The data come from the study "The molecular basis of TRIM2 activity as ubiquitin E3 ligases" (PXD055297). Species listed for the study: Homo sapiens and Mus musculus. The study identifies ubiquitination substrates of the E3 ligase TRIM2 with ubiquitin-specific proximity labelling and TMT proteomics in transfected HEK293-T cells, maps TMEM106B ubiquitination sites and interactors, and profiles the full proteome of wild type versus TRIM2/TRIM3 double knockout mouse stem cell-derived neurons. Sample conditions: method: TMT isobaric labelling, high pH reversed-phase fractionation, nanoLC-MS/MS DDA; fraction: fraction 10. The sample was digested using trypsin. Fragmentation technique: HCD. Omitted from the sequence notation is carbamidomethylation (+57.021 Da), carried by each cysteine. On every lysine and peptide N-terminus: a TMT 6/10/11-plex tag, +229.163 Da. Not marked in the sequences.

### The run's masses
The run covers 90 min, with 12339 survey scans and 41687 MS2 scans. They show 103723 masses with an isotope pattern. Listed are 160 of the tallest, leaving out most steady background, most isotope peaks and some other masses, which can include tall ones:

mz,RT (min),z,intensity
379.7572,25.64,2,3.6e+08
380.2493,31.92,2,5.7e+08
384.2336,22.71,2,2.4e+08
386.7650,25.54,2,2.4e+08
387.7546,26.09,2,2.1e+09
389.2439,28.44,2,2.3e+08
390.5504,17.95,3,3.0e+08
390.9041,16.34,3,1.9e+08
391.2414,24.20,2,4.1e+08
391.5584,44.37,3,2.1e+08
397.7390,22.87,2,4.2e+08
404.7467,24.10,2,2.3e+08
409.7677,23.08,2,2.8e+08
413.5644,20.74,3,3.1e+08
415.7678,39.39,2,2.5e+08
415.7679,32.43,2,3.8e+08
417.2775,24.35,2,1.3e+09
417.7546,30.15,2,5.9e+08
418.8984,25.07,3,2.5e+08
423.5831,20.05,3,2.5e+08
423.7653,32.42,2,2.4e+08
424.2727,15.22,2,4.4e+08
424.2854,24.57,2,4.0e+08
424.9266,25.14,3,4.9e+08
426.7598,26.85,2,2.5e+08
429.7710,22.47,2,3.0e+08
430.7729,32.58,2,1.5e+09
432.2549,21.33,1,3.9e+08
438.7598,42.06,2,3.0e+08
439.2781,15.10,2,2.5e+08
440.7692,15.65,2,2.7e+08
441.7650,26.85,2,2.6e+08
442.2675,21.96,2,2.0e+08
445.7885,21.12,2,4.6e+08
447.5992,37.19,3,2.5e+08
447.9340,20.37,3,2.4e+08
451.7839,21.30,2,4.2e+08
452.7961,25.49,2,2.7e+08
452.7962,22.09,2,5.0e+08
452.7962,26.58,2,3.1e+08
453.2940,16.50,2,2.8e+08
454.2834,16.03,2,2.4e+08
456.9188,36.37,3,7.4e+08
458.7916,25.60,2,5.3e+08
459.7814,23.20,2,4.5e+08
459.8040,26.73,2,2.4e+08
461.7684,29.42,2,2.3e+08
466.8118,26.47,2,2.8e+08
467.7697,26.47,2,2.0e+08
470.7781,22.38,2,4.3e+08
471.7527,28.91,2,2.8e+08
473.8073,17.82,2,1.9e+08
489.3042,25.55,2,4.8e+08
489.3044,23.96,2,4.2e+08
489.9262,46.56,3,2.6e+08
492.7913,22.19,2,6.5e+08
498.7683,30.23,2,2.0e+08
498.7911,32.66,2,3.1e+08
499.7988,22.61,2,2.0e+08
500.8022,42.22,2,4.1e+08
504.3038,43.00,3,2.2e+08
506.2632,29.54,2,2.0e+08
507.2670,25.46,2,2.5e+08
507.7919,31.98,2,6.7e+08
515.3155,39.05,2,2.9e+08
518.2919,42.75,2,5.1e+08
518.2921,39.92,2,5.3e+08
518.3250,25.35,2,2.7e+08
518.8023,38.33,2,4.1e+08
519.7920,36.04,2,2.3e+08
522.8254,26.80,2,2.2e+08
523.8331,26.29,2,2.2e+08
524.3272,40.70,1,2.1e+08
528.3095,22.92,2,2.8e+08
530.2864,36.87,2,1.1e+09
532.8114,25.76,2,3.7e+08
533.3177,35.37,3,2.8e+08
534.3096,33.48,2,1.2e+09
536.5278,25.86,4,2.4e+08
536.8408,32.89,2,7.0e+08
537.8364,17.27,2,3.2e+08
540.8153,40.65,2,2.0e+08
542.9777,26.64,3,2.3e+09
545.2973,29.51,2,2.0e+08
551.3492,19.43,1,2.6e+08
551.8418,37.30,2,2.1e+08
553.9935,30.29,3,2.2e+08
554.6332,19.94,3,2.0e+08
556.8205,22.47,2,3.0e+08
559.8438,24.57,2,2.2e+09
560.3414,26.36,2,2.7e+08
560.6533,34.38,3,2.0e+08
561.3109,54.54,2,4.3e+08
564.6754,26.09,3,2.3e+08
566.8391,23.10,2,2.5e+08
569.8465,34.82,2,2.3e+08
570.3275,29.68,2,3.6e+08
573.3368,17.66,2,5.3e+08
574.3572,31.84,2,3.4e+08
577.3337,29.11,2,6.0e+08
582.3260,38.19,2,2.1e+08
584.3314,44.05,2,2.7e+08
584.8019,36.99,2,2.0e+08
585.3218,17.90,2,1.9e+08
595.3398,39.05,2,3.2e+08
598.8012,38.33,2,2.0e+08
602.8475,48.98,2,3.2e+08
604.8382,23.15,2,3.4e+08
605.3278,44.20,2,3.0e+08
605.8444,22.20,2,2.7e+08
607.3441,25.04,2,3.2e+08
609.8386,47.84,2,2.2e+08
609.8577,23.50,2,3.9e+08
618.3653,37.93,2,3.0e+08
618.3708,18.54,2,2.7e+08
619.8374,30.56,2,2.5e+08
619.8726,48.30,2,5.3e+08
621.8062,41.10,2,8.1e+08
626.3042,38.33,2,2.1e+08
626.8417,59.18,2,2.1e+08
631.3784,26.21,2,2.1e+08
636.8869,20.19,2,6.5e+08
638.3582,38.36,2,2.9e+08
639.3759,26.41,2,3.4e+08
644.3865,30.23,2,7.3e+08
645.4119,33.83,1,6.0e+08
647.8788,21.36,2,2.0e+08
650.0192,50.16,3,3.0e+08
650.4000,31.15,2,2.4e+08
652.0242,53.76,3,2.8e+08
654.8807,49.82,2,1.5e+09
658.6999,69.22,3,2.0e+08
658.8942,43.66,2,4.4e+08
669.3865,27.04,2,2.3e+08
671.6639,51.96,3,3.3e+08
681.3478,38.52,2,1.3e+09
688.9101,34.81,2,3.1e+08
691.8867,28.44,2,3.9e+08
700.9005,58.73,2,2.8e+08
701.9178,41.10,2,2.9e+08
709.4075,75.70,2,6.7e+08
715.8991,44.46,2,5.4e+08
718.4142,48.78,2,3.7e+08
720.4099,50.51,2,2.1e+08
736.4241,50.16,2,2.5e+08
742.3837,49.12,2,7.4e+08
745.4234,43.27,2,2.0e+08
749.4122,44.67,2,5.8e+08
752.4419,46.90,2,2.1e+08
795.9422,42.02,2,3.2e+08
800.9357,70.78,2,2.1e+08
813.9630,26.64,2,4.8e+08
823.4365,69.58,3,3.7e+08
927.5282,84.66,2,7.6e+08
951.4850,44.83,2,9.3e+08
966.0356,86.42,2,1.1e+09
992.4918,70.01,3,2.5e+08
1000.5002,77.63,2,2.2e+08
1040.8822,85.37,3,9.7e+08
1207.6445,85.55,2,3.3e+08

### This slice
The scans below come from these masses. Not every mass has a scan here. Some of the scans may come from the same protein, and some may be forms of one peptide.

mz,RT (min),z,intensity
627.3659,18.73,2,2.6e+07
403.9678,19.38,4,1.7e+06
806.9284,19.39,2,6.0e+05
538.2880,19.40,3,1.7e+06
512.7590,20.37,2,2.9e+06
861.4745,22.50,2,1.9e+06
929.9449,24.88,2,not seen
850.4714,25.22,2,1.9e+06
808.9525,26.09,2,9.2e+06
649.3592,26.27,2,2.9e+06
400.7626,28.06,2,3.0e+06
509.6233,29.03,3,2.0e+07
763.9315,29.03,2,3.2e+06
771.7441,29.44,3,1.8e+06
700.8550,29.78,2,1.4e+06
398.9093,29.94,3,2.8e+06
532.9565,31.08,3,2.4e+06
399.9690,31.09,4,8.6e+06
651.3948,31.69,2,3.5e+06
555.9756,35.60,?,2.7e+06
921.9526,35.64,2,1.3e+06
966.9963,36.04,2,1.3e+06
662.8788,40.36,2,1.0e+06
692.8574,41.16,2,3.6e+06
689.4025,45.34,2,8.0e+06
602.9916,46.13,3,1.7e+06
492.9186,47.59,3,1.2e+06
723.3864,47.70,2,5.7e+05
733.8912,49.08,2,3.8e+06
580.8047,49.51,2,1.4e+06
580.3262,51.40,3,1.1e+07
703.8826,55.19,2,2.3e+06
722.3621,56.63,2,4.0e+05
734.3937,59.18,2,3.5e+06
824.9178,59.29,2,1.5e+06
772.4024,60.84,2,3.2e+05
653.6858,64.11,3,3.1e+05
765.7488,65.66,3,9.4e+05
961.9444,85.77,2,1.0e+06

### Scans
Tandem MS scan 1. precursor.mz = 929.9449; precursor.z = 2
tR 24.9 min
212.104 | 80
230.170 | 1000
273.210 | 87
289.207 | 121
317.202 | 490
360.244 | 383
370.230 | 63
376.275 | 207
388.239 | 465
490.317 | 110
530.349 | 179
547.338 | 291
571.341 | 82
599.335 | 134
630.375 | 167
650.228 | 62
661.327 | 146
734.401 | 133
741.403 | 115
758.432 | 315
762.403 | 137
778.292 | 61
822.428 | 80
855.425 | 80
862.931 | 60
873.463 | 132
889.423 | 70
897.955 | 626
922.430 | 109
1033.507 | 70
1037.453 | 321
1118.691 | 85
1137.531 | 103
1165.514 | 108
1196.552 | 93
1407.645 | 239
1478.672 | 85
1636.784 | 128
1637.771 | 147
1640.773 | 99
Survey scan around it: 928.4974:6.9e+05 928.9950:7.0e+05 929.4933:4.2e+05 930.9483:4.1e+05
Explained peaks: 212.104 = internal-PN; 230.170 = tag ion; 289.207 = a1; 317.202 = b1; 360.244 = a2; 370.230 = b2-18; 376.275 = y1; 388.239 = b2; 490.317 = y2; 547.338 = y3; 571.341 = a4; 599.335 = b4; 630.375 = y4-64; 734.401 = a5; 758.432 = y5-64; 762.403 = b5; 822.428 = y5; 873.463 = y6-64; 922.430 = b6; 1037.453 = b7; 1165.514 = b8; 1196.552 = y8-64; 1407.645 = y10-64
Best hit: SAPNYCDQM(ox)GNK, near certain, 99%
From: Serine/threonine-protein phosphatase 5 (Ppp5c, Q60676)

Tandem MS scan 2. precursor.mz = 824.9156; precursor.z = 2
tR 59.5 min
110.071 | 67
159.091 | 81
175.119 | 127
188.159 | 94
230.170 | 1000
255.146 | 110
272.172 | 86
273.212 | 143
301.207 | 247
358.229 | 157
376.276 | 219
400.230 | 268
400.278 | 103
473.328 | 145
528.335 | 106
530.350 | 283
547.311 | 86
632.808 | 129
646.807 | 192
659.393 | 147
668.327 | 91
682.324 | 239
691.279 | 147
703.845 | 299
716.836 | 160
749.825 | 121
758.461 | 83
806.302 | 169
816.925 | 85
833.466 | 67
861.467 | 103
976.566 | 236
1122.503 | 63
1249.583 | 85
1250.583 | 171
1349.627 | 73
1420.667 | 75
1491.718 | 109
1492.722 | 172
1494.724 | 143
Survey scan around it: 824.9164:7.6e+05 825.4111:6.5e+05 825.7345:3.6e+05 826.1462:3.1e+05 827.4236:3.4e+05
Explained peaks: 159.091 = imm. W; 175.119 = y1; 230.170 = tag ion; 255.146 = y2-17; 272.172 = y2; 273.212 = a1; 301.207 = b1; 400.230 = y3; 400.278 = b2; 528.335 = b3; 861.467 = b6
Best hit: AVQFGEWSDQPR, near certain, 99%
From: Lysine-specific demethylase 9 (Rsbn1, Q80T69)

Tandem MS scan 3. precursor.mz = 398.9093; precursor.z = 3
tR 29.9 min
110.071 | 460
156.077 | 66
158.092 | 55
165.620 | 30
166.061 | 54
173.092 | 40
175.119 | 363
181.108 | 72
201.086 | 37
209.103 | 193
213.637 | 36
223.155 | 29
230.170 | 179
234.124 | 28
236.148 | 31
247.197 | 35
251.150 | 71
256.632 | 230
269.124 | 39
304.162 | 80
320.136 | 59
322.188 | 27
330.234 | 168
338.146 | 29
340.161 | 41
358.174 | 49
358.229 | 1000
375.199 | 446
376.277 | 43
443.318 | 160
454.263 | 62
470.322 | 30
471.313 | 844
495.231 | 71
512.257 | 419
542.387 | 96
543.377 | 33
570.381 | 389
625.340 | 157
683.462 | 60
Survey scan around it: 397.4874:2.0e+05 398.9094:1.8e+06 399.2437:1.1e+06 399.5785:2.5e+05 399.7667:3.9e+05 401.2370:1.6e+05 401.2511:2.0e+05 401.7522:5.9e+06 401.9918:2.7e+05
Explained peaks: 110.071 = imm. H; 158.092 = y1-17; 173.092 = internal-AE-28; 175.119 = y1; 181.108 = internal-HA-28; 201.086 = internal-AE; 209.103 = internal-HA; 223.155 = internal-IH-28; 230.170 = tag ion; 251.150 = internal-IH; 256.632 = y4^2+; 304.162 = y2; 320.136 = internal-HAE-18; 322.188 = internal-IHA; 330.234 = a1; 338.146 = internal-HAE; 358.174 = y3-17; 358.229 = b1; 375.199 = y3; 443.318 = a2; 471.313 = b2; 495.231 = y4-17; 512.257 = y4; 542.387 = a3; 570.381 = b3; 625.340 = y5; 683.462 = b4
Best hit: QLVIHAER, near certain, 99%
From: Nucleolar pre-ribosomal-associated protein 1 (Urb1, Q571H0)

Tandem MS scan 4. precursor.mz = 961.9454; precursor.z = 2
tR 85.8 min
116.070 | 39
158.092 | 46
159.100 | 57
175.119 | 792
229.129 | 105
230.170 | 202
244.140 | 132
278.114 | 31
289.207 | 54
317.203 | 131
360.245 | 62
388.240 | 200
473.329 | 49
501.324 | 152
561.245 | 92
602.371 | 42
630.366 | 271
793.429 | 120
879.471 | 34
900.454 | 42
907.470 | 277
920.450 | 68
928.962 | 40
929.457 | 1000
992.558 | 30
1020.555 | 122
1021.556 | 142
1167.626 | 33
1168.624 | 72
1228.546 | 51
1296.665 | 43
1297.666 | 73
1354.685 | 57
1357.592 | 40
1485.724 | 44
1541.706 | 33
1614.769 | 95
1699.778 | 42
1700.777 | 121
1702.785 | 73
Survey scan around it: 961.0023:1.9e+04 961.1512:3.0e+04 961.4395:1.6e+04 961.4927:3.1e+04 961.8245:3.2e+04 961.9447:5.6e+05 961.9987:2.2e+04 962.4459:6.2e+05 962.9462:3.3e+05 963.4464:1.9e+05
Explained peaks: no assignments
Best hit: unidentified

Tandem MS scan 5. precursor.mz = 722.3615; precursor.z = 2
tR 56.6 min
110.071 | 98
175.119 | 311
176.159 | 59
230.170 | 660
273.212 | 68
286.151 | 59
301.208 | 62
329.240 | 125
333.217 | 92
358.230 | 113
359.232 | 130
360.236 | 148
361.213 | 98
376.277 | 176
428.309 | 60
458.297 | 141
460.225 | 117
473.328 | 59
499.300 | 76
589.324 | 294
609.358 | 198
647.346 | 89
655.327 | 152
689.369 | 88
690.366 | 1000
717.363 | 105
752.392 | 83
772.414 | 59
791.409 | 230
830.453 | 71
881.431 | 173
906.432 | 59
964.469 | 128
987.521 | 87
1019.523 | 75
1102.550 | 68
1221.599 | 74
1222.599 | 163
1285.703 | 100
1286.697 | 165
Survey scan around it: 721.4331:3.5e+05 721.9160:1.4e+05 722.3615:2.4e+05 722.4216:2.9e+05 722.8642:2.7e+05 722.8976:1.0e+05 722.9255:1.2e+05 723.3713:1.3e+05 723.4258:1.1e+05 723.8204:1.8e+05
Explained peaks: 175.119 = y1; 230.170 = tag ion; 286.151 = y2-17; 333.217 = a1; 361.213 = b1; 499.300 = y4-64; 589.324 = b3; 690.366 = precursor-64^2+; 752.392 = b4; 791.409 = y6-64; 881.431 = b5; 906.432 = y7-64; 964.469 = b6-64; 1019.523 = y8-64
Best hit: MLDYEM(ox)LQR, near certain, 99%
From: CAP-Gly domain-containing linker protein 2 (Clip2, Q9Z0H8)

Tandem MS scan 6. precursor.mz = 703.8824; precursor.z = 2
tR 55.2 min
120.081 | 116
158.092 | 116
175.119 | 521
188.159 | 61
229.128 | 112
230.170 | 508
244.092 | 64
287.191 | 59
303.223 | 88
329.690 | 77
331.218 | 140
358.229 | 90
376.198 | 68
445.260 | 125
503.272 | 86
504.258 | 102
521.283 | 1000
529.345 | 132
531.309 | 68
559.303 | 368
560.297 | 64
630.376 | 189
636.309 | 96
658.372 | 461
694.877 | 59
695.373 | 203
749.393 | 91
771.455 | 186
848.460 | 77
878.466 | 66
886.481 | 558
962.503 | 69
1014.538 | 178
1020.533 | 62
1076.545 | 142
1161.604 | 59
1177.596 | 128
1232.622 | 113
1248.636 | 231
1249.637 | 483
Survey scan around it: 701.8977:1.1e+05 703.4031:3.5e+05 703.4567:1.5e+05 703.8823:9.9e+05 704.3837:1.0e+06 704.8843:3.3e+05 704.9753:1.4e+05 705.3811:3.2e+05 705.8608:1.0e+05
Explained peaks: 120.081 = imm. F; 158.092 = y1-17; 175.119 = y1; 229.128 = y2-17; 230.170 = tag ion; 244.092 = internal-DQ; 303.223 = a1; 331.218 = b1; 376.198 = y3-17; 445.260 = b2; 503.272 = y4-18; 504.258 = y4-17; 521.283 = y4; 531.309 = a3; 559.303 = b3; 630.376 = a4; 636.309 = y5; 658.372 = b4; 694.877 = precursor-18^2+; 695.373 = precursor-17^2+; 749.393 = y6; 771.455 = b5; 848.460 = y7; 886.481 = b6; 962.503 = y8; 1014.538 = b7; 1076.545 = y9; 1161.604 = b8
Best hit: TNNVIDQFAR, near certain, 99%
From: Protein O-mannosyl-transferase TMEM260 (Tmem260, Q8BMD6)

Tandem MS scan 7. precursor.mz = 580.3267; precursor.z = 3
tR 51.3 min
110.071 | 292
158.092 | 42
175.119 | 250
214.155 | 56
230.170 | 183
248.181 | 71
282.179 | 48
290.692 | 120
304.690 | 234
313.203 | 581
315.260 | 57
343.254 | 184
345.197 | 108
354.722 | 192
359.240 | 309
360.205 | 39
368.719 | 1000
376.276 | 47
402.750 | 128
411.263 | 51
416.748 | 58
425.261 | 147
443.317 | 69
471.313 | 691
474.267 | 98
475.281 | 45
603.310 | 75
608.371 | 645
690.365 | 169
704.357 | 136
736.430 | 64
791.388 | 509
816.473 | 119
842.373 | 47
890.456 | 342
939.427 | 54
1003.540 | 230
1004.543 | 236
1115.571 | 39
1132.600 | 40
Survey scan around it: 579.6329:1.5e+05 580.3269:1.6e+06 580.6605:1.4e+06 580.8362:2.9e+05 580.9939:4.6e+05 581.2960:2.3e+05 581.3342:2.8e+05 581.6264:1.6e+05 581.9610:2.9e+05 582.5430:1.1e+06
Explained peaks: 110.071 = imm. H; 158.092 = y1-17; 175.119 = y1; 230.170 = tag ion; 304.690 = b3^2+; 315.260 = a1; 343.254 = b1; 359.240 = y3; 360.205 = b4-17^2+; 368.719 = b4^2+; 416.748 = b5-17^2+; 425.261 = b5^2+; 443.317 = a2; 471.313 = b2; 474.267 = y4; 603.310 = y5; 608.371 = b3; 704.357 = y6; 736.430 = b4; 791.388 = y7; 890.456 = y8; 1003.540 = y9; 1004.543 = y9 13C
Best hit: LQHQLVSTEDALR, near certain, 99%
From: CAP-Gly domain-containing linker protein 2 (Clip2, Q9Z0H8)

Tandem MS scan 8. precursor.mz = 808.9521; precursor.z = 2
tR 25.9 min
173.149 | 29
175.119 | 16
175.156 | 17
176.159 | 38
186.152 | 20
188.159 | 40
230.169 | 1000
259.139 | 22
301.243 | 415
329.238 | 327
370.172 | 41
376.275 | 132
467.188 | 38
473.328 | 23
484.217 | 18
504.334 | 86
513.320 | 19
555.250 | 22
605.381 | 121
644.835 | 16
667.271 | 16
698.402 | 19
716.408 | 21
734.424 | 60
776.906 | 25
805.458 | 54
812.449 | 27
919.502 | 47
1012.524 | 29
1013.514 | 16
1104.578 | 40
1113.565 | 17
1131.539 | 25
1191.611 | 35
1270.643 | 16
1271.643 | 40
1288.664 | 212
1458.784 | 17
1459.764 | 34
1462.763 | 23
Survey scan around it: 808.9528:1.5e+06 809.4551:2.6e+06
Explained peaks: 230.169 = tag ion; 301.243 = a1; 329.238 = b1; 370.172 = internal-PSGQ; 376.275 = y1; 484.217 = internal-PSGQN; 504.334 = y2; 513.320 = b3; 555.250 = internal-PSGQNA; 605.381 = y3; 644.835 = y10^2+; 698.402 = b5; 716.408 = y4-18; 734.424 = y4; 805.458 = y5; 812.449 = b6; 919.502 = y6; 1012.524 = b8; 1104.578 = y8; 1113.565 = b9; 1191.611 = y9; 1270.643 = y10-18; 1271.643 = y10-17; 1288.664 = y10
Best hit: VPSGQNAETQK, near certain, 99%
From: N-alpha-acetyltransferase 50 (Naa50, Q6PGB6)

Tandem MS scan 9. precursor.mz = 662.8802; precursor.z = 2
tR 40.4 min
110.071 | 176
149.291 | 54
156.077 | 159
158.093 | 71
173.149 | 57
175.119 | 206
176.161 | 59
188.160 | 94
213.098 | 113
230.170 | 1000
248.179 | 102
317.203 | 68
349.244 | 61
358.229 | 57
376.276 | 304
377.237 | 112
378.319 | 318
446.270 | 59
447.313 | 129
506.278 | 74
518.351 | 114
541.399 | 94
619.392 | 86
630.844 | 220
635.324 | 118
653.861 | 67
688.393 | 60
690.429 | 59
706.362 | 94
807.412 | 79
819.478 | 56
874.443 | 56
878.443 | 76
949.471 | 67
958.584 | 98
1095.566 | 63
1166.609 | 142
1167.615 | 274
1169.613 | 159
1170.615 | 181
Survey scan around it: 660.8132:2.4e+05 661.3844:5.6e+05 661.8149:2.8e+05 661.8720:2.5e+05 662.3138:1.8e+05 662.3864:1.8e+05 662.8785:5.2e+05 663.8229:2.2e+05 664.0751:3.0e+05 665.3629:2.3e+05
Explained peaks: 230.170 = tag ion; 349.244 = a1; 376.276 = y1; 377.237 = b1; 447.313 = y2; 506.278 = b2; 518.351 = y3; 619.392 = y4; 635.324 = b3; 653.861 = precursor-18^2+; 690.429 = y5; 706.362 = b4; 807.412 = b5; 819.478 = y6; 878.443 = b6; 949.471 = b7
Best hit: FEEATAAK, near certain, 99%
From: Protein O-mannosyl-transferase TMEM260 (Tmem260, Q8BMD6)

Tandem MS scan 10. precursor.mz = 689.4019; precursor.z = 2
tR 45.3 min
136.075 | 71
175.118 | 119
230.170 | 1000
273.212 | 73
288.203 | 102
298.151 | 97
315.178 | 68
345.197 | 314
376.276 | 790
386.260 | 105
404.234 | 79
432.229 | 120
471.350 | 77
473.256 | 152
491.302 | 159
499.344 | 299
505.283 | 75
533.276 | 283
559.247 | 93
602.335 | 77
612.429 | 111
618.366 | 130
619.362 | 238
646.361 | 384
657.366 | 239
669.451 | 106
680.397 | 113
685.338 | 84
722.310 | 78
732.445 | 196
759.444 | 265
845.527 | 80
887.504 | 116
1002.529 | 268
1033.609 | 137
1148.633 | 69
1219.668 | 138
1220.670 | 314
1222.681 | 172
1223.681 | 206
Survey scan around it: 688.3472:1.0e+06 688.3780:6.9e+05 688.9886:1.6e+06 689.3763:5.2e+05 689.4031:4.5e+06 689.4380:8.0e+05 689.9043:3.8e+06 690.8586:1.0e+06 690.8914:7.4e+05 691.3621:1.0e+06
Explained peaks: 230.170 = tag ion; 345.197 = b1; 376.276 = y1; 404.234 = a2; 432.229 = b2; 491.302 = y2; 505.283 = a3; 533.276 = b3; 602.335 = y3-17; 618.366 = a4; 619.362 = y3; 646.361 = b4; 680.397 = precursor-18^2+; 732.445 = y4; 759.444 = b5; 845.527 = y5; 887.504 = b6; 1002.529 = b7; 1033.609 = y7
Best hit: DSTLLQDK, near certain, 99%
From: CAP-Gly domain-containing linker protein 2 (Clip2, Q9Z0H8)

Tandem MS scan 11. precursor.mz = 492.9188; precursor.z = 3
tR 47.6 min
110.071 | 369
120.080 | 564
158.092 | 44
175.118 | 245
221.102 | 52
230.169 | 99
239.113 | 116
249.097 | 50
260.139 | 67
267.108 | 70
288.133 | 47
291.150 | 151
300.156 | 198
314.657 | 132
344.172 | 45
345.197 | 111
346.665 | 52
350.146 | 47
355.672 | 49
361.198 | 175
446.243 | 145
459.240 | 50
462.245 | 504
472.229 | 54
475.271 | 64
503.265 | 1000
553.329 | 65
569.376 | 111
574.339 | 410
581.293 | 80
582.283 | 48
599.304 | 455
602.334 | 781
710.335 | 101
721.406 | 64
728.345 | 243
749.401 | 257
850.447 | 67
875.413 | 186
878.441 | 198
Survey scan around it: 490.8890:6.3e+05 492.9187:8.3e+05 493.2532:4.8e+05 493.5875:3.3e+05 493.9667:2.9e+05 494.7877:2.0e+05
Explained peaks: 110.071 = imm. H; 120.080 = imm. F; 158.092 = y1-17; 175.118 = y1; 221.102 = internal-HT-18; 230.169 = tag ion; 239.113 = internal-HT; 249.097 = internal-EH-18; 260.139 = internal-TW-28; 267.108 = internal-EH; 288.133 = internal-TW; 291.150 = y4-18^2+; 300.156 = y4^2+; 344.172 = y2-17; 345.197 = b1; 355.672 = y5-18^2+; 361.198 = y2; 446.243 = b2; 462.245 = y3; 475.271 = a3; 503.265 = b3; 574.339 = a4; 581.293 = y4-18; 582.283 = y4-17; 599.304 = y4; 602.334 = b4; 710.335 = y5-18; 721.406 = a5; 728.345 = y5; 749.401 = b5; 850.447 = a6; 875.413 = y6; 878.441 = b6
Best hit: DTGVFEHTWR, near certain, 99%
From: Nucleolar pre-ribosomal-associated protein 1 (Urb1, Q571H0)

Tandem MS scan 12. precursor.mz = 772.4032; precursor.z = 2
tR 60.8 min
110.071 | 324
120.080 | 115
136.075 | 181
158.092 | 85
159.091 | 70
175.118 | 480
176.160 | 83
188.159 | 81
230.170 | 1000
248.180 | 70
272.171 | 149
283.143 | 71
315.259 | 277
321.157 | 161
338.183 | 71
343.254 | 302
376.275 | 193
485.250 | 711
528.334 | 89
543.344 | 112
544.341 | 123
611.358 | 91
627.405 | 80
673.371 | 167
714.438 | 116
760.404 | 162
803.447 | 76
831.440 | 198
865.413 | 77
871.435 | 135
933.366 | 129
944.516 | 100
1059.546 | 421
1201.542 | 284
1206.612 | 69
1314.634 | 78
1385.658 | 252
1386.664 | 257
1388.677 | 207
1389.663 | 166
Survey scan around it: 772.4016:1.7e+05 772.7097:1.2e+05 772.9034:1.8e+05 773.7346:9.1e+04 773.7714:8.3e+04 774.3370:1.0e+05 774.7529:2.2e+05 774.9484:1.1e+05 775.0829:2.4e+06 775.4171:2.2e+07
Explained peaks: 120.080 = imm. F; 136.075 = imm. Y; 158.092 = y1-17; 175.118 = y1; 230.170 = tag ion; 315.259 = a1; 321.157 = y2-17; 338.183 = y2; 343.254 = b1; 485.250 = y3; 673.371 = b4; 760.404 = b5; 803.447 = a6; 831.440 = b6; 871.435 = y7; 944.516 = b7; 1059.546 = b8; 1201.542 = y10; 1206.612 = b9
Best hit: ISNESAIDFYR, near certain, 99%
From: N-alpha-acetyltransferase 50 (Naa50, Q6PGB6)

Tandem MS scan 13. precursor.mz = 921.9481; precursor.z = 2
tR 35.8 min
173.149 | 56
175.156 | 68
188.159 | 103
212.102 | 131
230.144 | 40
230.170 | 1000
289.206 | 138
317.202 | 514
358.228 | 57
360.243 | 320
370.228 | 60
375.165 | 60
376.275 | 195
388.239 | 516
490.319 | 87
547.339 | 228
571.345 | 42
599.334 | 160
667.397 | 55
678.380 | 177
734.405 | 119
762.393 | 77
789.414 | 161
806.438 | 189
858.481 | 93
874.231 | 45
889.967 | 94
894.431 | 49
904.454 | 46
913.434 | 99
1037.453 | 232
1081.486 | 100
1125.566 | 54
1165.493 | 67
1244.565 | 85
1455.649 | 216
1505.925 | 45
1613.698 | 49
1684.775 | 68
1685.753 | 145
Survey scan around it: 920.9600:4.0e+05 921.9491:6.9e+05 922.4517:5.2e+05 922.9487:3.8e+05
Compared with scan 1, the neutral mass is about 15.99 Da lighter. Shared peaks include scan 1's b1, b2, b4, b5, b7, y1, y2 and y3. Shifted by that mass: scan 1's y5 to 806.438.
Explained peaks: 212.102 = internal-PN; 230.170 = tag ion; 289.206 = a1; 317.202 = b1; 360.243 = a2; 370.228 = b2-18; 375.165 = internal-PNY; 376.275 = y1; 388.239 = b2; 490.319 = y2; 547.339 = y3; 599.334 = b4; 678.380 = y4; 734.405 = a5; 762.393 = b5; 789.414 = y5-17; 806.438 = y5; 913.434 = precursor-17^2+; 1037.453 = b7; 1081.486 = y7; 1244.565 = y8; 1455.649 = y10
Best hit: SAPNYCDQMGNK, near certain, 99%
From: Serine/threonine-protein phosphatase 5 (Ppp5c, Q60676)

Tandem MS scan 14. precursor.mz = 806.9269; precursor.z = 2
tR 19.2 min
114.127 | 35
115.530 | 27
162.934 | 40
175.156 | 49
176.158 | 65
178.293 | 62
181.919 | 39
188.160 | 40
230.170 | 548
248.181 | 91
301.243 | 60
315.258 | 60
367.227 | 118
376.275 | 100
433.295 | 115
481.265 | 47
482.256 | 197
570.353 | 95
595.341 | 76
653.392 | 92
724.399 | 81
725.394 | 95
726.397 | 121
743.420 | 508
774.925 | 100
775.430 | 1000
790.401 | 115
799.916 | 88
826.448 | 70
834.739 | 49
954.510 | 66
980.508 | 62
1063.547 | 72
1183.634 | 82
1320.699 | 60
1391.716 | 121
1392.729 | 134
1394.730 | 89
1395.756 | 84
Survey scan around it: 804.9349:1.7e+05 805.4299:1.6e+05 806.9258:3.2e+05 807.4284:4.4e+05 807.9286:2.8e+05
Explained peaks: 230.170 = tag ion; 367.227 = b1; 376.275 = y1; 433.295 = y2; 482.256 = b2; 570.353 = y3; 595.341 = b3; 653.392 = y4-64; 774.925 = precursor-64^2+
Best hit: HDLETAM(ox)HGK, very likely, 90%
From: CAP-Gly domain-containing linker protein 2 (Clip2, Q9Z0H8)

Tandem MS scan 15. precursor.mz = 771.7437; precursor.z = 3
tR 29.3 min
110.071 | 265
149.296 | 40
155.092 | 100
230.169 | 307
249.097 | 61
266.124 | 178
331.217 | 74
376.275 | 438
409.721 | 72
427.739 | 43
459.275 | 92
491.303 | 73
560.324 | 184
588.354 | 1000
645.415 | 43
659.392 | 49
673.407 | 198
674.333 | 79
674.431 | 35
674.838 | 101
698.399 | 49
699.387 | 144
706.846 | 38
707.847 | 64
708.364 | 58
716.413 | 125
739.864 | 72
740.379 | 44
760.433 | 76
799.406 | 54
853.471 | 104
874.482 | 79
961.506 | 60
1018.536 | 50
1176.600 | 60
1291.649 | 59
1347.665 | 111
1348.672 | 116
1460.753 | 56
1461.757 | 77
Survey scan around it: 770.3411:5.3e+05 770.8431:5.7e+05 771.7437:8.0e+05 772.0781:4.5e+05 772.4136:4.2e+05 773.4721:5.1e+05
Explained peaks: 110.071 = imm. H; 230.169 = tag ion; 266.124 = internal-HQ; 331.217 = b1; 376.275 = y1; 459.275 = b2; 491.303 = y2; 560.324 = b3; 588.354 = y3; 645.415 = a4; 673.407 = b4; 698.399 = y4-18; 699.387 = y4-17; 716.413 = y4; 760.433 = b5; 799.406 = b14^2+; 853.471 = y5; 874.482 = b6; 961.506 = b7; 1018.536 = b8; 1176.600 = b10; 1347.665 = b12; 1348.672 = b12 13C; 1460.753 = b13; 1461.757 = b13 13C
Best hit: TQTISNSGSANGIHQPDK, near certain, 99%
From: CAP-Gly domain-containing linker protein 2 (Clip2, Q9Z0H8)

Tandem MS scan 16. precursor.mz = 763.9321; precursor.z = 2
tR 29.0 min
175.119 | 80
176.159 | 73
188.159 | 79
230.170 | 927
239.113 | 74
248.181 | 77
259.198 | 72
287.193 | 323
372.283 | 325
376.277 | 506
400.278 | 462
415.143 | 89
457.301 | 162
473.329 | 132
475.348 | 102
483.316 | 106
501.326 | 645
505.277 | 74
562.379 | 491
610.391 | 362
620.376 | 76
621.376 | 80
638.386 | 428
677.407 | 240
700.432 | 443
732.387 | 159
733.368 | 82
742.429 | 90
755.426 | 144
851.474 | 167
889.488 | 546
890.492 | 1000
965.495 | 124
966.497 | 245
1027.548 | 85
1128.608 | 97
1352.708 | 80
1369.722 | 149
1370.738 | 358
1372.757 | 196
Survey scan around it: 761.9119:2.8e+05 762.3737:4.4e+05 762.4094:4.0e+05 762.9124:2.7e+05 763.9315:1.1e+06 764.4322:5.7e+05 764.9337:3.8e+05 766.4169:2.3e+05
Explained peaks: 230.170 = tag ion; 239.113 = internal-TH; 259.198 = a1; 287.193 = b1; 372.283 = a2; 376.277 = y1; 400.278 = b2; 473.329 = a3; 475.348 = y2; 483.316 = b3-18; 501.326 = b3; 562.379 = y3; 610.391 = a4; 620.376 = b4-18; 638.386 = b4; 677.407 = y4; 755.426 = precursor-17^2+; 889.488 = y6; 965.495 = b7
Best hit: GLTHPDDSVK, near certain, 99%
From: 26S proteasome non-ATPase regulatory subunit 5 (Psmd5, Q8BJY1)

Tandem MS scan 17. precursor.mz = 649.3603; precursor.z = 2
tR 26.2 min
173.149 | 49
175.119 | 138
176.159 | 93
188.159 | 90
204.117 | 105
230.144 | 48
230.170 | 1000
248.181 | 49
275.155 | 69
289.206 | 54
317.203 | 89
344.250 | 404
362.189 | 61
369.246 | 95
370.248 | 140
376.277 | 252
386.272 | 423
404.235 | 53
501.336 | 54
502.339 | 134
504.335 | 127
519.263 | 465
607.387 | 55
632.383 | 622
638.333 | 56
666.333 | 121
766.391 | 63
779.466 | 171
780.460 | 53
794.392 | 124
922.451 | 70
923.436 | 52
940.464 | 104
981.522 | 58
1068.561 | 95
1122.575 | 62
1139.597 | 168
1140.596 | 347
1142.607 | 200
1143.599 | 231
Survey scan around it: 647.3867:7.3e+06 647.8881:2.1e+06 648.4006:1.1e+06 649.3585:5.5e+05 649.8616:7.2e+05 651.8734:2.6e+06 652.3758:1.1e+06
Explained peaks: 230.170 = tag ion; 289.206 = a1; 317.203 = b1; 376.277 = y1; 404.235 = b2; 504.335 = y2; 519.263 = b3; 638.333 = a4; 666.333 = b4; 766.391 = a5; 779.466 = y4; 794.392 = b5; 922.451 = b6; 981.522 = y6
Best hit: SSDFQQK, near certain, 99%
From: Nucleolar pre-ribosomal-associated protein 1 (Urb1, Q571H0)

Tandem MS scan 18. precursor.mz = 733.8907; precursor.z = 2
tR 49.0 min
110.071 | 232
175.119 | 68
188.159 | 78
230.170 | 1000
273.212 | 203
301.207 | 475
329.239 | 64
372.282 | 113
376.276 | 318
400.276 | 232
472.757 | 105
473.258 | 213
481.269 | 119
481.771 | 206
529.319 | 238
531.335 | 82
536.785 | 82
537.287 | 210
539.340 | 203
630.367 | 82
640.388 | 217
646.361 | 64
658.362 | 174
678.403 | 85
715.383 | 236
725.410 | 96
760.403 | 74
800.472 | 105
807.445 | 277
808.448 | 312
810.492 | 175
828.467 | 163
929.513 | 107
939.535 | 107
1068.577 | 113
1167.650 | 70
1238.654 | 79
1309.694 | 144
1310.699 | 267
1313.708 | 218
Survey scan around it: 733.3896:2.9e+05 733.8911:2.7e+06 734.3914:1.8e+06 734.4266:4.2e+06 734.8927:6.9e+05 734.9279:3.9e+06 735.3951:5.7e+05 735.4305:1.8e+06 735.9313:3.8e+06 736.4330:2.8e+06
Explained peaks: 175.119 = y1; 230.170 = tag ion; 646.361 = b4; 760.403 = b5
Best hit: STVENFSQLGR, very likely, 90%
From: Nucleolar pre-ribosomal-associated protein 1 (Urb1, Q571H0)
Probable co-eluting peptide: AVEEGLTYK [z=2] - 376.276 = y1; 400.276 = b2; 529.319 = b3; 539.340 = y2; 640.388 = y3; 658.362 = b4; 715.383 = b5; 810.492 = y5; 828.467 = b6; 929.513 = b7; 939.535 = y6; 1068.577 = y7; 1167.650 = y8

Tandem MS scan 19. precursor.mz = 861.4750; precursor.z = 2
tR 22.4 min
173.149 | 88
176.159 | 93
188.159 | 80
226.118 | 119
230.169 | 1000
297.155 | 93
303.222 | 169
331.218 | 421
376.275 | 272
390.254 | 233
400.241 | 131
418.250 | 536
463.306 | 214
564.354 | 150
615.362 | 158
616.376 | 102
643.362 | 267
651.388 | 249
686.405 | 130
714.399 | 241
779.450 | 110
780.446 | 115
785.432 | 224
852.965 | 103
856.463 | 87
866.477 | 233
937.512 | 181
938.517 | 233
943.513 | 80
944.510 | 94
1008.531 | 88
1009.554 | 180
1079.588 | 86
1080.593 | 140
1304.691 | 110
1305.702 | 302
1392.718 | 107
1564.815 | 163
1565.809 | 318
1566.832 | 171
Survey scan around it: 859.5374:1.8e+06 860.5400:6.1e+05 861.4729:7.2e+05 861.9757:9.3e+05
Explained peaks: 226.118 = internal-PQ; 230.169 = tag ion; 297.155 = internal-PQA; 303.222 = a1; 331.218 = b1; 376.275 = y1; 390.254 = a2; 400.241 = b2-18; 418.250 = b2; 463.306 = y2; 564.354 = y3; 615.362 = a4; 643.362 = b4; 651.388 = y4; 686.405 = a5; 714.399 = b5; 779.450 = y5; 785.432 = b6; 852.965 = precursor-17^2+; 856.463 = b7; 866.477 = y6; 937.512 = y7; 943.513 = b8; 944.510 = b8 13C; 1079.588 = y9; 1304.691 = y11
Best hit: TSPQAAASQSTSK, near certain, 99%
From: Transmembrane protein 131 (Tmem131, O70472)

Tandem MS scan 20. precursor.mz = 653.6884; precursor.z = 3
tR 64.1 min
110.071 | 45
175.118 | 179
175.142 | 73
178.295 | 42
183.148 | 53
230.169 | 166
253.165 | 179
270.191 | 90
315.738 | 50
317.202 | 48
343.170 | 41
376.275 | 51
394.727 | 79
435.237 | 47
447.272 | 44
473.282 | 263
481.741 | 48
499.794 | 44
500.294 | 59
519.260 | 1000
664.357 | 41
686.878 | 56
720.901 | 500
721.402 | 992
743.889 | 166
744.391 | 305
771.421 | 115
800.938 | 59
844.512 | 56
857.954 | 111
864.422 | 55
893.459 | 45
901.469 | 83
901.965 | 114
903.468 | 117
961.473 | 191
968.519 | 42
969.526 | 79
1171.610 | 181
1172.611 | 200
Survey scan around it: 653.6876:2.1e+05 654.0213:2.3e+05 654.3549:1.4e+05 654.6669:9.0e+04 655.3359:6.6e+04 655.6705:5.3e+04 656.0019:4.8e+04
Explained peaks: 175.118 = y1; 230.169 = tag ion; 270.191 = internal-IR; 317.202 = b1; 343.170 = y3-17; 394.727 = b5^2+; 473.282 = y4; 499.794 = b7^2+; 519.260 = b3; 664.357 = y11^2+; 720.901 = y12^2+; 743.889 = b11^2+; 771.421 = b5-17; 864.422 = y7; 961.473 = y8; 1171.610 = y10; 1172.611 = y10 13C
Best hit: SSDIRPLPFEDLNAR, near certain, 99%
From: Sprouty-related, EVH1 domain-containing protein 1 (Spred1, Q924S8)

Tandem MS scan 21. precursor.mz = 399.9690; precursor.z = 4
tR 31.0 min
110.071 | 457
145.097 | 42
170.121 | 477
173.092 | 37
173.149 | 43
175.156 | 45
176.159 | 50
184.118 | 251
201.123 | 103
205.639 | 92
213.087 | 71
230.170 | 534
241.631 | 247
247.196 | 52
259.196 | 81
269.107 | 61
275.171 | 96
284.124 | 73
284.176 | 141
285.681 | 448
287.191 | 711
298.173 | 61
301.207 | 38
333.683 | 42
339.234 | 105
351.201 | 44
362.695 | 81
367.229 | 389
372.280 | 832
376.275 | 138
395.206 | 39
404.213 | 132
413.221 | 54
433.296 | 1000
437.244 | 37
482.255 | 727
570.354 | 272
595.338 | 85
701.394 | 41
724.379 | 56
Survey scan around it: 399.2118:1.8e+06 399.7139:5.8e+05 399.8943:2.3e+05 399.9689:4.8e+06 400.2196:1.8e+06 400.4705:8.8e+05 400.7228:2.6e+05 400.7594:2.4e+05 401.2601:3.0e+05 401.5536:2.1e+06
Compared with scan 14, this peptide measures about 15.99 Da lighter. Recurring here: scan 14's b1, b2, b3, y1, y2 and y3.
Explained peaks: 110.071 = imm. H; 145.097 = internal-TA-28; 173.092 = internal-TA; 184.118 = b1^2+; 230.170 = tag ion; 241.631 = b2^2+; 269.107 = internal-MH; 285.681 = y3^2+; 298.173 = b3^2+; 339.234 = a1; 351.201 = y4^2+; 362.695 = b4^2+; 367.229 = b1; 376.275 = y1; 404.213 = b5-18^2+; 413.221 = b5^2+; 433.296 = y2; 437.244 = y6^2+; 482.255 = b2; 570.354 = y3; 595.338 = b3; 701.394 = y4; 724.379 = b4
Best hit: HDLETAMHGK, near certain, 99%
From: CAP-Gly domain-containing linker protein 2 (Clip2, Q9Z0H8)

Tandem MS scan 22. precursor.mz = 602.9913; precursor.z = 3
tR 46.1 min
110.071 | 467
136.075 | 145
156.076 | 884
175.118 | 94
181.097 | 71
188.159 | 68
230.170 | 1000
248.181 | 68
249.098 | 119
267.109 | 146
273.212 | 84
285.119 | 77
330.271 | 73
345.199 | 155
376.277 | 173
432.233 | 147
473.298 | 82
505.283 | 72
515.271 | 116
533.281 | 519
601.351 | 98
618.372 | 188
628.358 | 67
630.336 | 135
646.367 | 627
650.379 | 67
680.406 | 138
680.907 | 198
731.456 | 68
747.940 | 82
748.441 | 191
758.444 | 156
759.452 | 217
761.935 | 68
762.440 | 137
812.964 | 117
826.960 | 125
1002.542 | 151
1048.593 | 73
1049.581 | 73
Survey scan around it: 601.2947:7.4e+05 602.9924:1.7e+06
Against scan 10, this peptide measures about 429.16 Da heavier. Shared peaks include scan 10's b1, b2, b3, b4, b5 and b7.
Explained peaks: 110.071 = imm. H; 136.075 = imm. Y; 156.076 = y1; 230.170 = tag ion; 267.109 = y2-18; 285.119 = y2; 345.199 = b1; 432.233 = b2; 473.298 = internal-DK; 505.283 = a3; 515.271 = b3-18; 533.281 = b3; 618.372 = a4; 628.358 = b4-18; 646.367 = b4; 650.379 = internal-KYE; 680.406 = b8^2+; 680.907 = b8^2+ 13C; 731.456 = a5; 759.452 = b5; 761.935 = b9^2+; 1002.542 = b7
Best hit: DSTLLQDKYEH, near certain, 99%
From: CAP-Gly domain-containing linker protein 2 (Clip2, Q9Z0H8)

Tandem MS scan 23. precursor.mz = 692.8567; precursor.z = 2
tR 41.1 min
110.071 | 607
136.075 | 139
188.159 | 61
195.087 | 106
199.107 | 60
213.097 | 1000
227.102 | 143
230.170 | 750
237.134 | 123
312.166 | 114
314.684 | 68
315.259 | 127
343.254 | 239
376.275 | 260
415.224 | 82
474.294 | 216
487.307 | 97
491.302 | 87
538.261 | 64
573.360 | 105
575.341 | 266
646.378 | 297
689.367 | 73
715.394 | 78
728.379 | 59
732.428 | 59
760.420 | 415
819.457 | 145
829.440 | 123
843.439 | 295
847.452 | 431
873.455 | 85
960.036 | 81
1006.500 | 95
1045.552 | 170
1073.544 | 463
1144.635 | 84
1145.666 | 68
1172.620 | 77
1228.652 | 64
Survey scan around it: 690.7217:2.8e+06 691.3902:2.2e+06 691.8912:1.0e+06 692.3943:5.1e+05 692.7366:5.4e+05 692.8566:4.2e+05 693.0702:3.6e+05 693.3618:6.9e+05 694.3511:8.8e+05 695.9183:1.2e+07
Explained peaks: 110.071 = imm. H; 195.087 = y2-18; 199.107 = internal-PE-28; 213.097 = y2; 227.102 = internal-PE; 230.170 = tag ion; 237.134 = internal-VH; 312.166 = y3; 315.259 = a1; 343.254 = b1; 474.294 = b2; 538.261 = y5; 575.341 = b3; 646.378 = b4; 732.428 = a5; 760.420 = b5; 819.457 = a6; 829.440 = b6-18; 847.452 = b6; 1045.552 = a8; 1073.544 = b8; 1172.620 = b9
Best hit: LMTANSPEVHG, near certain, 99%
From: Stannin (Snn, P61807)

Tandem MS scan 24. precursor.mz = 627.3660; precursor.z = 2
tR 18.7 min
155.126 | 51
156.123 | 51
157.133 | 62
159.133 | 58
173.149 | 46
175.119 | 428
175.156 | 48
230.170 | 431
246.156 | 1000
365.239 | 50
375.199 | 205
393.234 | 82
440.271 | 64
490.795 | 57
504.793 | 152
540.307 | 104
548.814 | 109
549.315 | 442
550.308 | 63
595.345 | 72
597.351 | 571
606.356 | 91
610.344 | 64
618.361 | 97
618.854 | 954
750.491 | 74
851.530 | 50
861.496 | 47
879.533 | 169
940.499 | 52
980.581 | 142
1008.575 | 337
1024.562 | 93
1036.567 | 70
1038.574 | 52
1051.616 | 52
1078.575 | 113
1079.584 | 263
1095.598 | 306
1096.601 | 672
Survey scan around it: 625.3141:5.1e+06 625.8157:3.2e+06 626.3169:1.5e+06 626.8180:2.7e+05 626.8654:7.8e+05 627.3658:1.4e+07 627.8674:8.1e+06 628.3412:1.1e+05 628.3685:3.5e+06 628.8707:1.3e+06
Explained peaks: no assignments
Best hit: unassigned

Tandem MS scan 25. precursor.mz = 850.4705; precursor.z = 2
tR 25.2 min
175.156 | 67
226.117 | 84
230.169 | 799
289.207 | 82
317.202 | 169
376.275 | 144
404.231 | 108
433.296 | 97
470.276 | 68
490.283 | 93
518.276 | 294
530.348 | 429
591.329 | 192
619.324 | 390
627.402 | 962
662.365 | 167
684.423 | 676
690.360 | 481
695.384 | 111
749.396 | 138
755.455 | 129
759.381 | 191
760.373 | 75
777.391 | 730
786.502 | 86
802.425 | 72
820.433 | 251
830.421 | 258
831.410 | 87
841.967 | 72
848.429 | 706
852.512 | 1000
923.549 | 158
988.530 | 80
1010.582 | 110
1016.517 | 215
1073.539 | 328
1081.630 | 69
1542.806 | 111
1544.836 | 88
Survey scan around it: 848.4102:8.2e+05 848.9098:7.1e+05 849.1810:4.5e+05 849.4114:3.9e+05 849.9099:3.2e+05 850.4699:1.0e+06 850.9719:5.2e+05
Explained peaks: 226.117 = internal-PAG; 230.169 = tag ion; 289.207 = a1; 317.202 = b1; 376.275 = y1; 404.231 = b2; 433.296 = y2; 490.283 = a3; 518.276 = b3; 530.348 = y3; 591.329 = a4; 619.324 = b4; 627.402 = y4; 662.365 = a5; 684.423 = y5; 690.360 = b5; 749.396 = a6; 755.455 = y6; 759.381 = b6-18; 760.373 = b6-17; 777.391 = b6; 820.433 = a7; 830.421 = b7-18; 831.410 = b7-17; 848.429 = b7; 852.512 = y7; 923.549 = y8; 988.530 = a9; 1010.582 = y9; 1016.517 = b9; 1073.539 = b10
Best hit: SSNTASAPAGPPGK, near certain, 99%
From: Homeobox protein Hox-A4 (Hoxa4, P06798)

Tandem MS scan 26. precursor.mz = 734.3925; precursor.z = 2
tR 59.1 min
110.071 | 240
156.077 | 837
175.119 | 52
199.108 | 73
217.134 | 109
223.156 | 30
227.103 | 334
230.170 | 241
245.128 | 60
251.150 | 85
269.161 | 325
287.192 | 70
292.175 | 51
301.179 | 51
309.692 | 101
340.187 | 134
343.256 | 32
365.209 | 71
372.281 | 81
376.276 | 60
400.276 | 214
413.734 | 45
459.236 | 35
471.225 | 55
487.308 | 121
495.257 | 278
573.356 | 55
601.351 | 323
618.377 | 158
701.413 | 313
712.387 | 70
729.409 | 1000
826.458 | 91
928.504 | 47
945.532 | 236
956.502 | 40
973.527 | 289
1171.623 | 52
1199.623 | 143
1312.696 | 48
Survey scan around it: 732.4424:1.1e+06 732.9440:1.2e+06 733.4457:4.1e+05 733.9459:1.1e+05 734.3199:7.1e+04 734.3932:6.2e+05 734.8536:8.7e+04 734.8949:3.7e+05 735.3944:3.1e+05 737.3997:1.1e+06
Explained peaks: 110.071 = imm. H; 156.077 = y1; 199.108 = internal-PE-28; 217.134 = internal-PF-28; 227.103 = internal-PE; 230.170 = tag ion; 245.128 = internal-PF; 251.150 = y2-18; 269.161 = y2; 287.192 = b1; 340.187 = internal-PEL; 372.281 = a2; 400.276 = b2; 471.225 = internal-PFPE; 487.308 = b3; 495.257 = y4; 573.356 = a4; 601.351 = b4; 701.413 = a5; 712.387 = b5-17; 729.409 = b5; 826.458 = b6; 945.532 = a7; 956.502 = b7-17; 973.527 = b7; 1171.623 = a9; 1199.623 = b9
Best hit: GISNQPFPELH, near certain, 99%
From: 26S proteasome non-ATPase regulatory subunit 5 (Psmd5, Q8BJY1)

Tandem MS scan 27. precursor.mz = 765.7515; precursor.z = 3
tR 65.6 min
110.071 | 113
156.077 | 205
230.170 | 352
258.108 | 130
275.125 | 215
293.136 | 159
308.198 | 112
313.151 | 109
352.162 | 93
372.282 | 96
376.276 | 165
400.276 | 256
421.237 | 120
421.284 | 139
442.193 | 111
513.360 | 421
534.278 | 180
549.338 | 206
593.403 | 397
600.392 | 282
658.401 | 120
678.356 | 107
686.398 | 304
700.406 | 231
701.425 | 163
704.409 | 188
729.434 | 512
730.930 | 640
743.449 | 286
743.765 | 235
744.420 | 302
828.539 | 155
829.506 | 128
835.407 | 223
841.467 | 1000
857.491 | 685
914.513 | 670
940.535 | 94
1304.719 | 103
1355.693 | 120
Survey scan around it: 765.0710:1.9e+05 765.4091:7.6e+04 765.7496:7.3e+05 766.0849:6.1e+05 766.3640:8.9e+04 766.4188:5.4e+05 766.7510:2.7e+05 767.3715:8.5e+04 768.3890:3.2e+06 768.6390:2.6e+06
Explained peaks: 110.071 = imm. H; 156.077 = y1; 230.170 = tag ion; 258.108 = internal-EQ; 275.125 = y2-18; 293.136 = y2; 308.198 = internal-PPI; 313.151 = internal-PSQ; 372.282 = a2; 400.276 = b2; 421.237 = y7^2+; 421.284 = internal-PPIL; 442.193 = internal-PSQE; 513.360 = b3; 534.278 = y4; 549.338 = internal-PPILQ; 600.392 = b4; 686.398 = internal-PPILQH; 729.434 = b5; 744.420 = y6; 841.467 = y7; 857.491 = b6; 914.513 = b7; 940.535 = y8; 1355.693 = b11
Best hit: GIISEQGPSQEVPPILQHH, very likely, 90%
From: Nucleolar pre-ribosomal-associated protein 1 (Urb1, Q571H0)

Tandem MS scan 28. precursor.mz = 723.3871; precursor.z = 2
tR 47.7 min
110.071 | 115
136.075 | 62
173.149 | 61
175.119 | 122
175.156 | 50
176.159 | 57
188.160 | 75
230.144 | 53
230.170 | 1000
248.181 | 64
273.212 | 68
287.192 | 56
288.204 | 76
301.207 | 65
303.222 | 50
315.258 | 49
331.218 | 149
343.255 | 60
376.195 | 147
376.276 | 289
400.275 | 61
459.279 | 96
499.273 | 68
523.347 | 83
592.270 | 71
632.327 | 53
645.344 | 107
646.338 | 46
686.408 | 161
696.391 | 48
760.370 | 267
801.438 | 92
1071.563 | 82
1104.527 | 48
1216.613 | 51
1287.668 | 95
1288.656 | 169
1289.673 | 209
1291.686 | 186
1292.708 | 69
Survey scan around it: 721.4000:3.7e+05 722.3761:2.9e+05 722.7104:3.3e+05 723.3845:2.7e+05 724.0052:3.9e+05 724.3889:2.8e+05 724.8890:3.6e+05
Explained peaks: 136.075 = imm. Y; 230.170 = tag ion; 303.222 = a1; 331.218 = b1; 376.276 = y1; 459.279 = b2; 523.347 = y2; 645.344 = b4; 686.408 = y3; 760.370 = b5; 801.438 = y4
Best hit: TQAN(deam)DYFK, near certain, 98%
From: Serine/threonine-protein phosphatase 5 (Ppp5c, Q60676)

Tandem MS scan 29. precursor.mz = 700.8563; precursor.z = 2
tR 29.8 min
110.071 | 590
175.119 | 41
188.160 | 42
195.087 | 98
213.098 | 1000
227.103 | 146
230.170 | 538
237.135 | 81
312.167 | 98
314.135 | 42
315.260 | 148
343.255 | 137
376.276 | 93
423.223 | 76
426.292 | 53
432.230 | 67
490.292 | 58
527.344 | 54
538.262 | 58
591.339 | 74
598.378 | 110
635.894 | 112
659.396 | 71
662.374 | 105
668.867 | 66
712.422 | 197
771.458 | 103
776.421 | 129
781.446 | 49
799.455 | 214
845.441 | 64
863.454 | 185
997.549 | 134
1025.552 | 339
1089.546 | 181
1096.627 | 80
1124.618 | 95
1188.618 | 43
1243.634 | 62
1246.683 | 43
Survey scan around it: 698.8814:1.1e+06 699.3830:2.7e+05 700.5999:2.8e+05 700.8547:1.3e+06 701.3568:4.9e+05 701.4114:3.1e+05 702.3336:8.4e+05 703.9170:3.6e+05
Against scan 23, the neutral mass is about 16.00 Da heavier. Shared peaks include scan 23's b1, y2, y3 and y5. Shifted by that mass: scan 23's b2 to 490.292, b3 to 591.339, b4 to 662.374, b5 to 776.421, b6 to 863.454.
Explained peaks: 110.071 = imm. H; 195.087 = y2-18; 213.098 = y2; 227.103 = internal-PE; 230.170 = tag ion; 237.135 = internal-VH; 312.167 = y3; 314.135 = internal-SPE; 315.260 = a1; 343.255 = b1; 426.292 = b2-64; 490.292 = b2; 527.344 = b3-64; 538.262 = y5; 591.339 = b3; 598.378 = b4-64; 662.374 = b4; 712.422 = b5-64; 776.421 = b5; 799.455 = b6-64; 845.441 = b6-18; 863.454 = b6; 1025.552 = b8-64; 1089.546 = b8; 1124.618 = b9-64; 1188.618 = b9
Best hit: LM(ox)TANSPEVHG, near certain, 99%
From: Stannin (Snn, P61807)

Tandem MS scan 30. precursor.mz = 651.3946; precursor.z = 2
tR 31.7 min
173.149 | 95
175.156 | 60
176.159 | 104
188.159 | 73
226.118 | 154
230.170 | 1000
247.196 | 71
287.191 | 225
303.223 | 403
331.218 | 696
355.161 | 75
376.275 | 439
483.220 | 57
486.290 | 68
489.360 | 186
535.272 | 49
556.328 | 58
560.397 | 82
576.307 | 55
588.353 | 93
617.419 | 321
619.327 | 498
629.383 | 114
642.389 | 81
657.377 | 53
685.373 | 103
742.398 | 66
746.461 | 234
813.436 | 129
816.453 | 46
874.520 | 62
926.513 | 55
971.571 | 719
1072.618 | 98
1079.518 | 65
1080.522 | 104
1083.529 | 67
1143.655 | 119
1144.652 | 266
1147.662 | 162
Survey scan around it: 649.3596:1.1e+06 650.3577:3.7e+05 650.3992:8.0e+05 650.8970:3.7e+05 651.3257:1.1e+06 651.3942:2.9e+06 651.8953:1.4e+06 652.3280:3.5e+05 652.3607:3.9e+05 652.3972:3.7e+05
Explained peaks: 226.118 = internal-PQ; 230.170 = tag ion; 303.223 = a1; 331.218 = b1; 355.161 = internal-PQE; 376.275 = y1; 483.220 = internal-PQEGA; 486.290 = y7^2+; 489.360 = y2; 556.328 = b3; 560.397 = y3; 617.419 = y4; 642.389 = precursor-18^2+; 657.377 = a4; 685.373 = b4; 742.398 = b5; 746.461 = y5; 813.436 = b6; 874.520 = y6; 926.513 = b7; 971.571 = y7
Best hit: TPQEGALK, near certain, 99%
From: Myb/SANT-like DNA-binding domain-containing protein 3 (Msantd3, Q9CR78)

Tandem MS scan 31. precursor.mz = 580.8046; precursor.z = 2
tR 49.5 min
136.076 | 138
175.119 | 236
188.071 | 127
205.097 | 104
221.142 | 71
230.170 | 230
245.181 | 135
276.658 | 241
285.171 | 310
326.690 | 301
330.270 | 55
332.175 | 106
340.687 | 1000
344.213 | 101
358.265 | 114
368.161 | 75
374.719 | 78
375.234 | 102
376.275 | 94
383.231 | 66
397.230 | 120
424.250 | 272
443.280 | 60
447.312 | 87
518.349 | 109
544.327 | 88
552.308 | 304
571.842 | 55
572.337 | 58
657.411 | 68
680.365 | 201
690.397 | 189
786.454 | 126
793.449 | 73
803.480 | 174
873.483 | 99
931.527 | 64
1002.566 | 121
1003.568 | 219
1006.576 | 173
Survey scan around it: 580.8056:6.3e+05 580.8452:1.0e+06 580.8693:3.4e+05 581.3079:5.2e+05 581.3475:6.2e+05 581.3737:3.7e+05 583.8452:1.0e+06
Explained peaks: 136.076 = imm. Y; 205.097 = y1; 230.170 = tag ion; 332.175 = b4-17^2+; 340.687 = b4^2+; 368.161 = y2; 397.230 = b5^2+; 424.250 = b2; 552.308 = b3; 680.365 = b4; 793.449 = b5
Best hit: GHQQLYW, very likely, 95%
From: Small ribosomal subunit protein uS14 (Rps29, P62274)

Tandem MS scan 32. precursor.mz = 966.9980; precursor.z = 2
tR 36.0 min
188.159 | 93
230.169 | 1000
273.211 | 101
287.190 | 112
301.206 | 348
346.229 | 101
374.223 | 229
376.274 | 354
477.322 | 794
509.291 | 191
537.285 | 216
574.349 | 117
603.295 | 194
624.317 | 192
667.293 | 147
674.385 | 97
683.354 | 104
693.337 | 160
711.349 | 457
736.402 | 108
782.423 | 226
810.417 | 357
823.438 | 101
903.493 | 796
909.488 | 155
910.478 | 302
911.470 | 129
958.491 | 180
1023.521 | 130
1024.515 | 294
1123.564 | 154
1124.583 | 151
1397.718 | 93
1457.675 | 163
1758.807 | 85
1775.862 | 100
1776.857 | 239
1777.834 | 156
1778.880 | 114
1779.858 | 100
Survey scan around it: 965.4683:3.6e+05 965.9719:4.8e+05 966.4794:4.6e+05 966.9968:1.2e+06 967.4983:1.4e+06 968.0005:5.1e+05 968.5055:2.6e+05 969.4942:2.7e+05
Explained peaks: 230.169 = tag ion; 287.190 = b1; 346.229 = a2; 374.223 = b2; 376.274 = y1; 477.322 = y2; 509.291 = a3; 537.285 = b3; 624.317 = b4; 683.354 = a5; 693.337 = b5-18; 711.349 = b5; 736.402 = y5; 782.423 = a6; 810.417 = b6; 823.438 = y6; 909.488 = b7; 958.491 = precursor-17^2+; 1023.521 = b8; 1024.515 = y8
Best hit: GSYSSVVNSSGSDTK, near certain, 99%
From: Transmembrane protein 131 (Tmem131, O70472)

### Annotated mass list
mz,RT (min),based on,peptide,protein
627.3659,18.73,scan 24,unknown,-
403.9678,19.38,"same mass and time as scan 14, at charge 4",HDLETAM(ox)HGK,Clip2
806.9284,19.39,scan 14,HDLETAM(ox)HGK,Clip2
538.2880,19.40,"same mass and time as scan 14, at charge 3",HDLETAM(ox)HGK,Clip2
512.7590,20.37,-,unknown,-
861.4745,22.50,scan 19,TSPQAAASQSTSK,Tmem131
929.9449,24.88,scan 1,SAPNYCDQM(ox)GNK,Ppp5c
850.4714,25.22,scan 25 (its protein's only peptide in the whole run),SSNTASAPAGPPGK,Hoxa4 (rests on one peptide)
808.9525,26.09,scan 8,VPSGQNAETQK,Naa50
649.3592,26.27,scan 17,SSDFQQK,Urb1
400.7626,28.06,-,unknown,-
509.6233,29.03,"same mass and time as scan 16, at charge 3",GLTHPDDSVK,Psmd5
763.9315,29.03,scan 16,GLTHPDDSVK,Psmd5
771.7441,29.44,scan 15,TQTISNSGSANGIHQPDK,Clip2
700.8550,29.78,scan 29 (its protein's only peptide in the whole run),LM(ox)TANSPEVHG,Snn (rests on one peptide)
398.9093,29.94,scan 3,QLVIHAER,Urb1
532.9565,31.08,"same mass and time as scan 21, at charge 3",HDLETAMHGK,Clip2
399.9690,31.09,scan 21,HDLETAMHGK,Clip2
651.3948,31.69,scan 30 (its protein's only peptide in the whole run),TPQEGALK,Msantd3 (rests on one peptide)
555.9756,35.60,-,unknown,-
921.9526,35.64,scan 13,SAPNYCDQMGNK,Ppp5c
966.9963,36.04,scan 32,GSYSSVVNSSGSDTK,Tmem131
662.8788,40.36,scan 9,FEEATAAK,Tmem260
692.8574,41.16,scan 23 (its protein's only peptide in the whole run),LMTANSPEVHG,Snn (rests on one peptide)
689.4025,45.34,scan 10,DSTLLQDK,Clip2
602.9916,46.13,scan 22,DSTLLQDKYEH,Clip2
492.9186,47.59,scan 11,DTGVFEHTWR,Urb1
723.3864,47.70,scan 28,TQAN(deam)DYFK,Ppp5c
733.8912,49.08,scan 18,STVENFSQLGR,Urb1
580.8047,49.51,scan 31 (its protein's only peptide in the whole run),GHQQLYW,Rps29 (rests on one peptide)
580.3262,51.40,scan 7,LQHQLVSTEDALR,Clip2
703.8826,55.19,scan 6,TNNVIDQFAR,Tmem260
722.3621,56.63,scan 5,MLDYEM(ox)LQR,Clip2
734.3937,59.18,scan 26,GISNQPFPELH,Psmd5
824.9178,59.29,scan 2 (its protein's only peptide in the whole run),AVQFGEWSDQPR,Rsbn1 (rests on one peptide)
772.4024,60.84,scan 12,ISNESAIDFYR,Naa50
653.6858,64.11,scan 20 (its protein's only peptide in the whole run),SSDIRPLPFEDLNAR,Spred1 (rests on one peptide)
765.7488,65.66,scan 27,GIISEQGPSQEVPPILQHH,Urb1
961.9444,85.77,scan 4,unknown,-

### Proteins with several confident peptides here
- Scans 1, 13 and 28: 2 peptides of Serine/threonine-protein phosphatase 5 (Ppp5c, Q60676). These scans cover residues 33-40 and 447-458 of its 499 residues.
- Scans 3, 11, 17, 18 and 27: 5 peptides of Nucleolar pre-ribosomal-associated protein 1 (Urb1, Q571H0). These scans cover residues 586-604, 667-676, 936-946, 962-969 and 1775-1781 of its 2274 residues.
- Scans 5, 7, 10, 14, 15, 21 and 22: 6 peptides of CAP-Gly domain-containing linker protein 2 (Clip2, Q9Z0H8). These scans cover residues 560-570, 672-681, 764-772, 987-999 and 1022-1039 of its 1047 residues.
- Scans 6 and 9: 2 peptides of Protein O-mannosyl-transferase TMEM260 (Tmem260, Q8BMD6). These scans cover residues 159-166 and 411-420 of its 703 residues.
- Scans 8 and 12: 2 peptides of N-alpha-acetyltransferase 50 (Naa50, Q6PGB6). These scans cover residues 115-125 and 156-166 of its 169 residues.
- Scans 16 and 26: 2 peptides of 26S proteasome non-ATPase regulatory subunit 5 (Psmd5, Q8BJY1). These scans cover residues 91-100 and 401-411 of its 504 residues.
- Scans 19 and 32: 2 peptides of Transmembrane protein 131 (Tmem131, O70472). These scans cover residues 1243-1255 and 1615-1629 of its 1877 residues.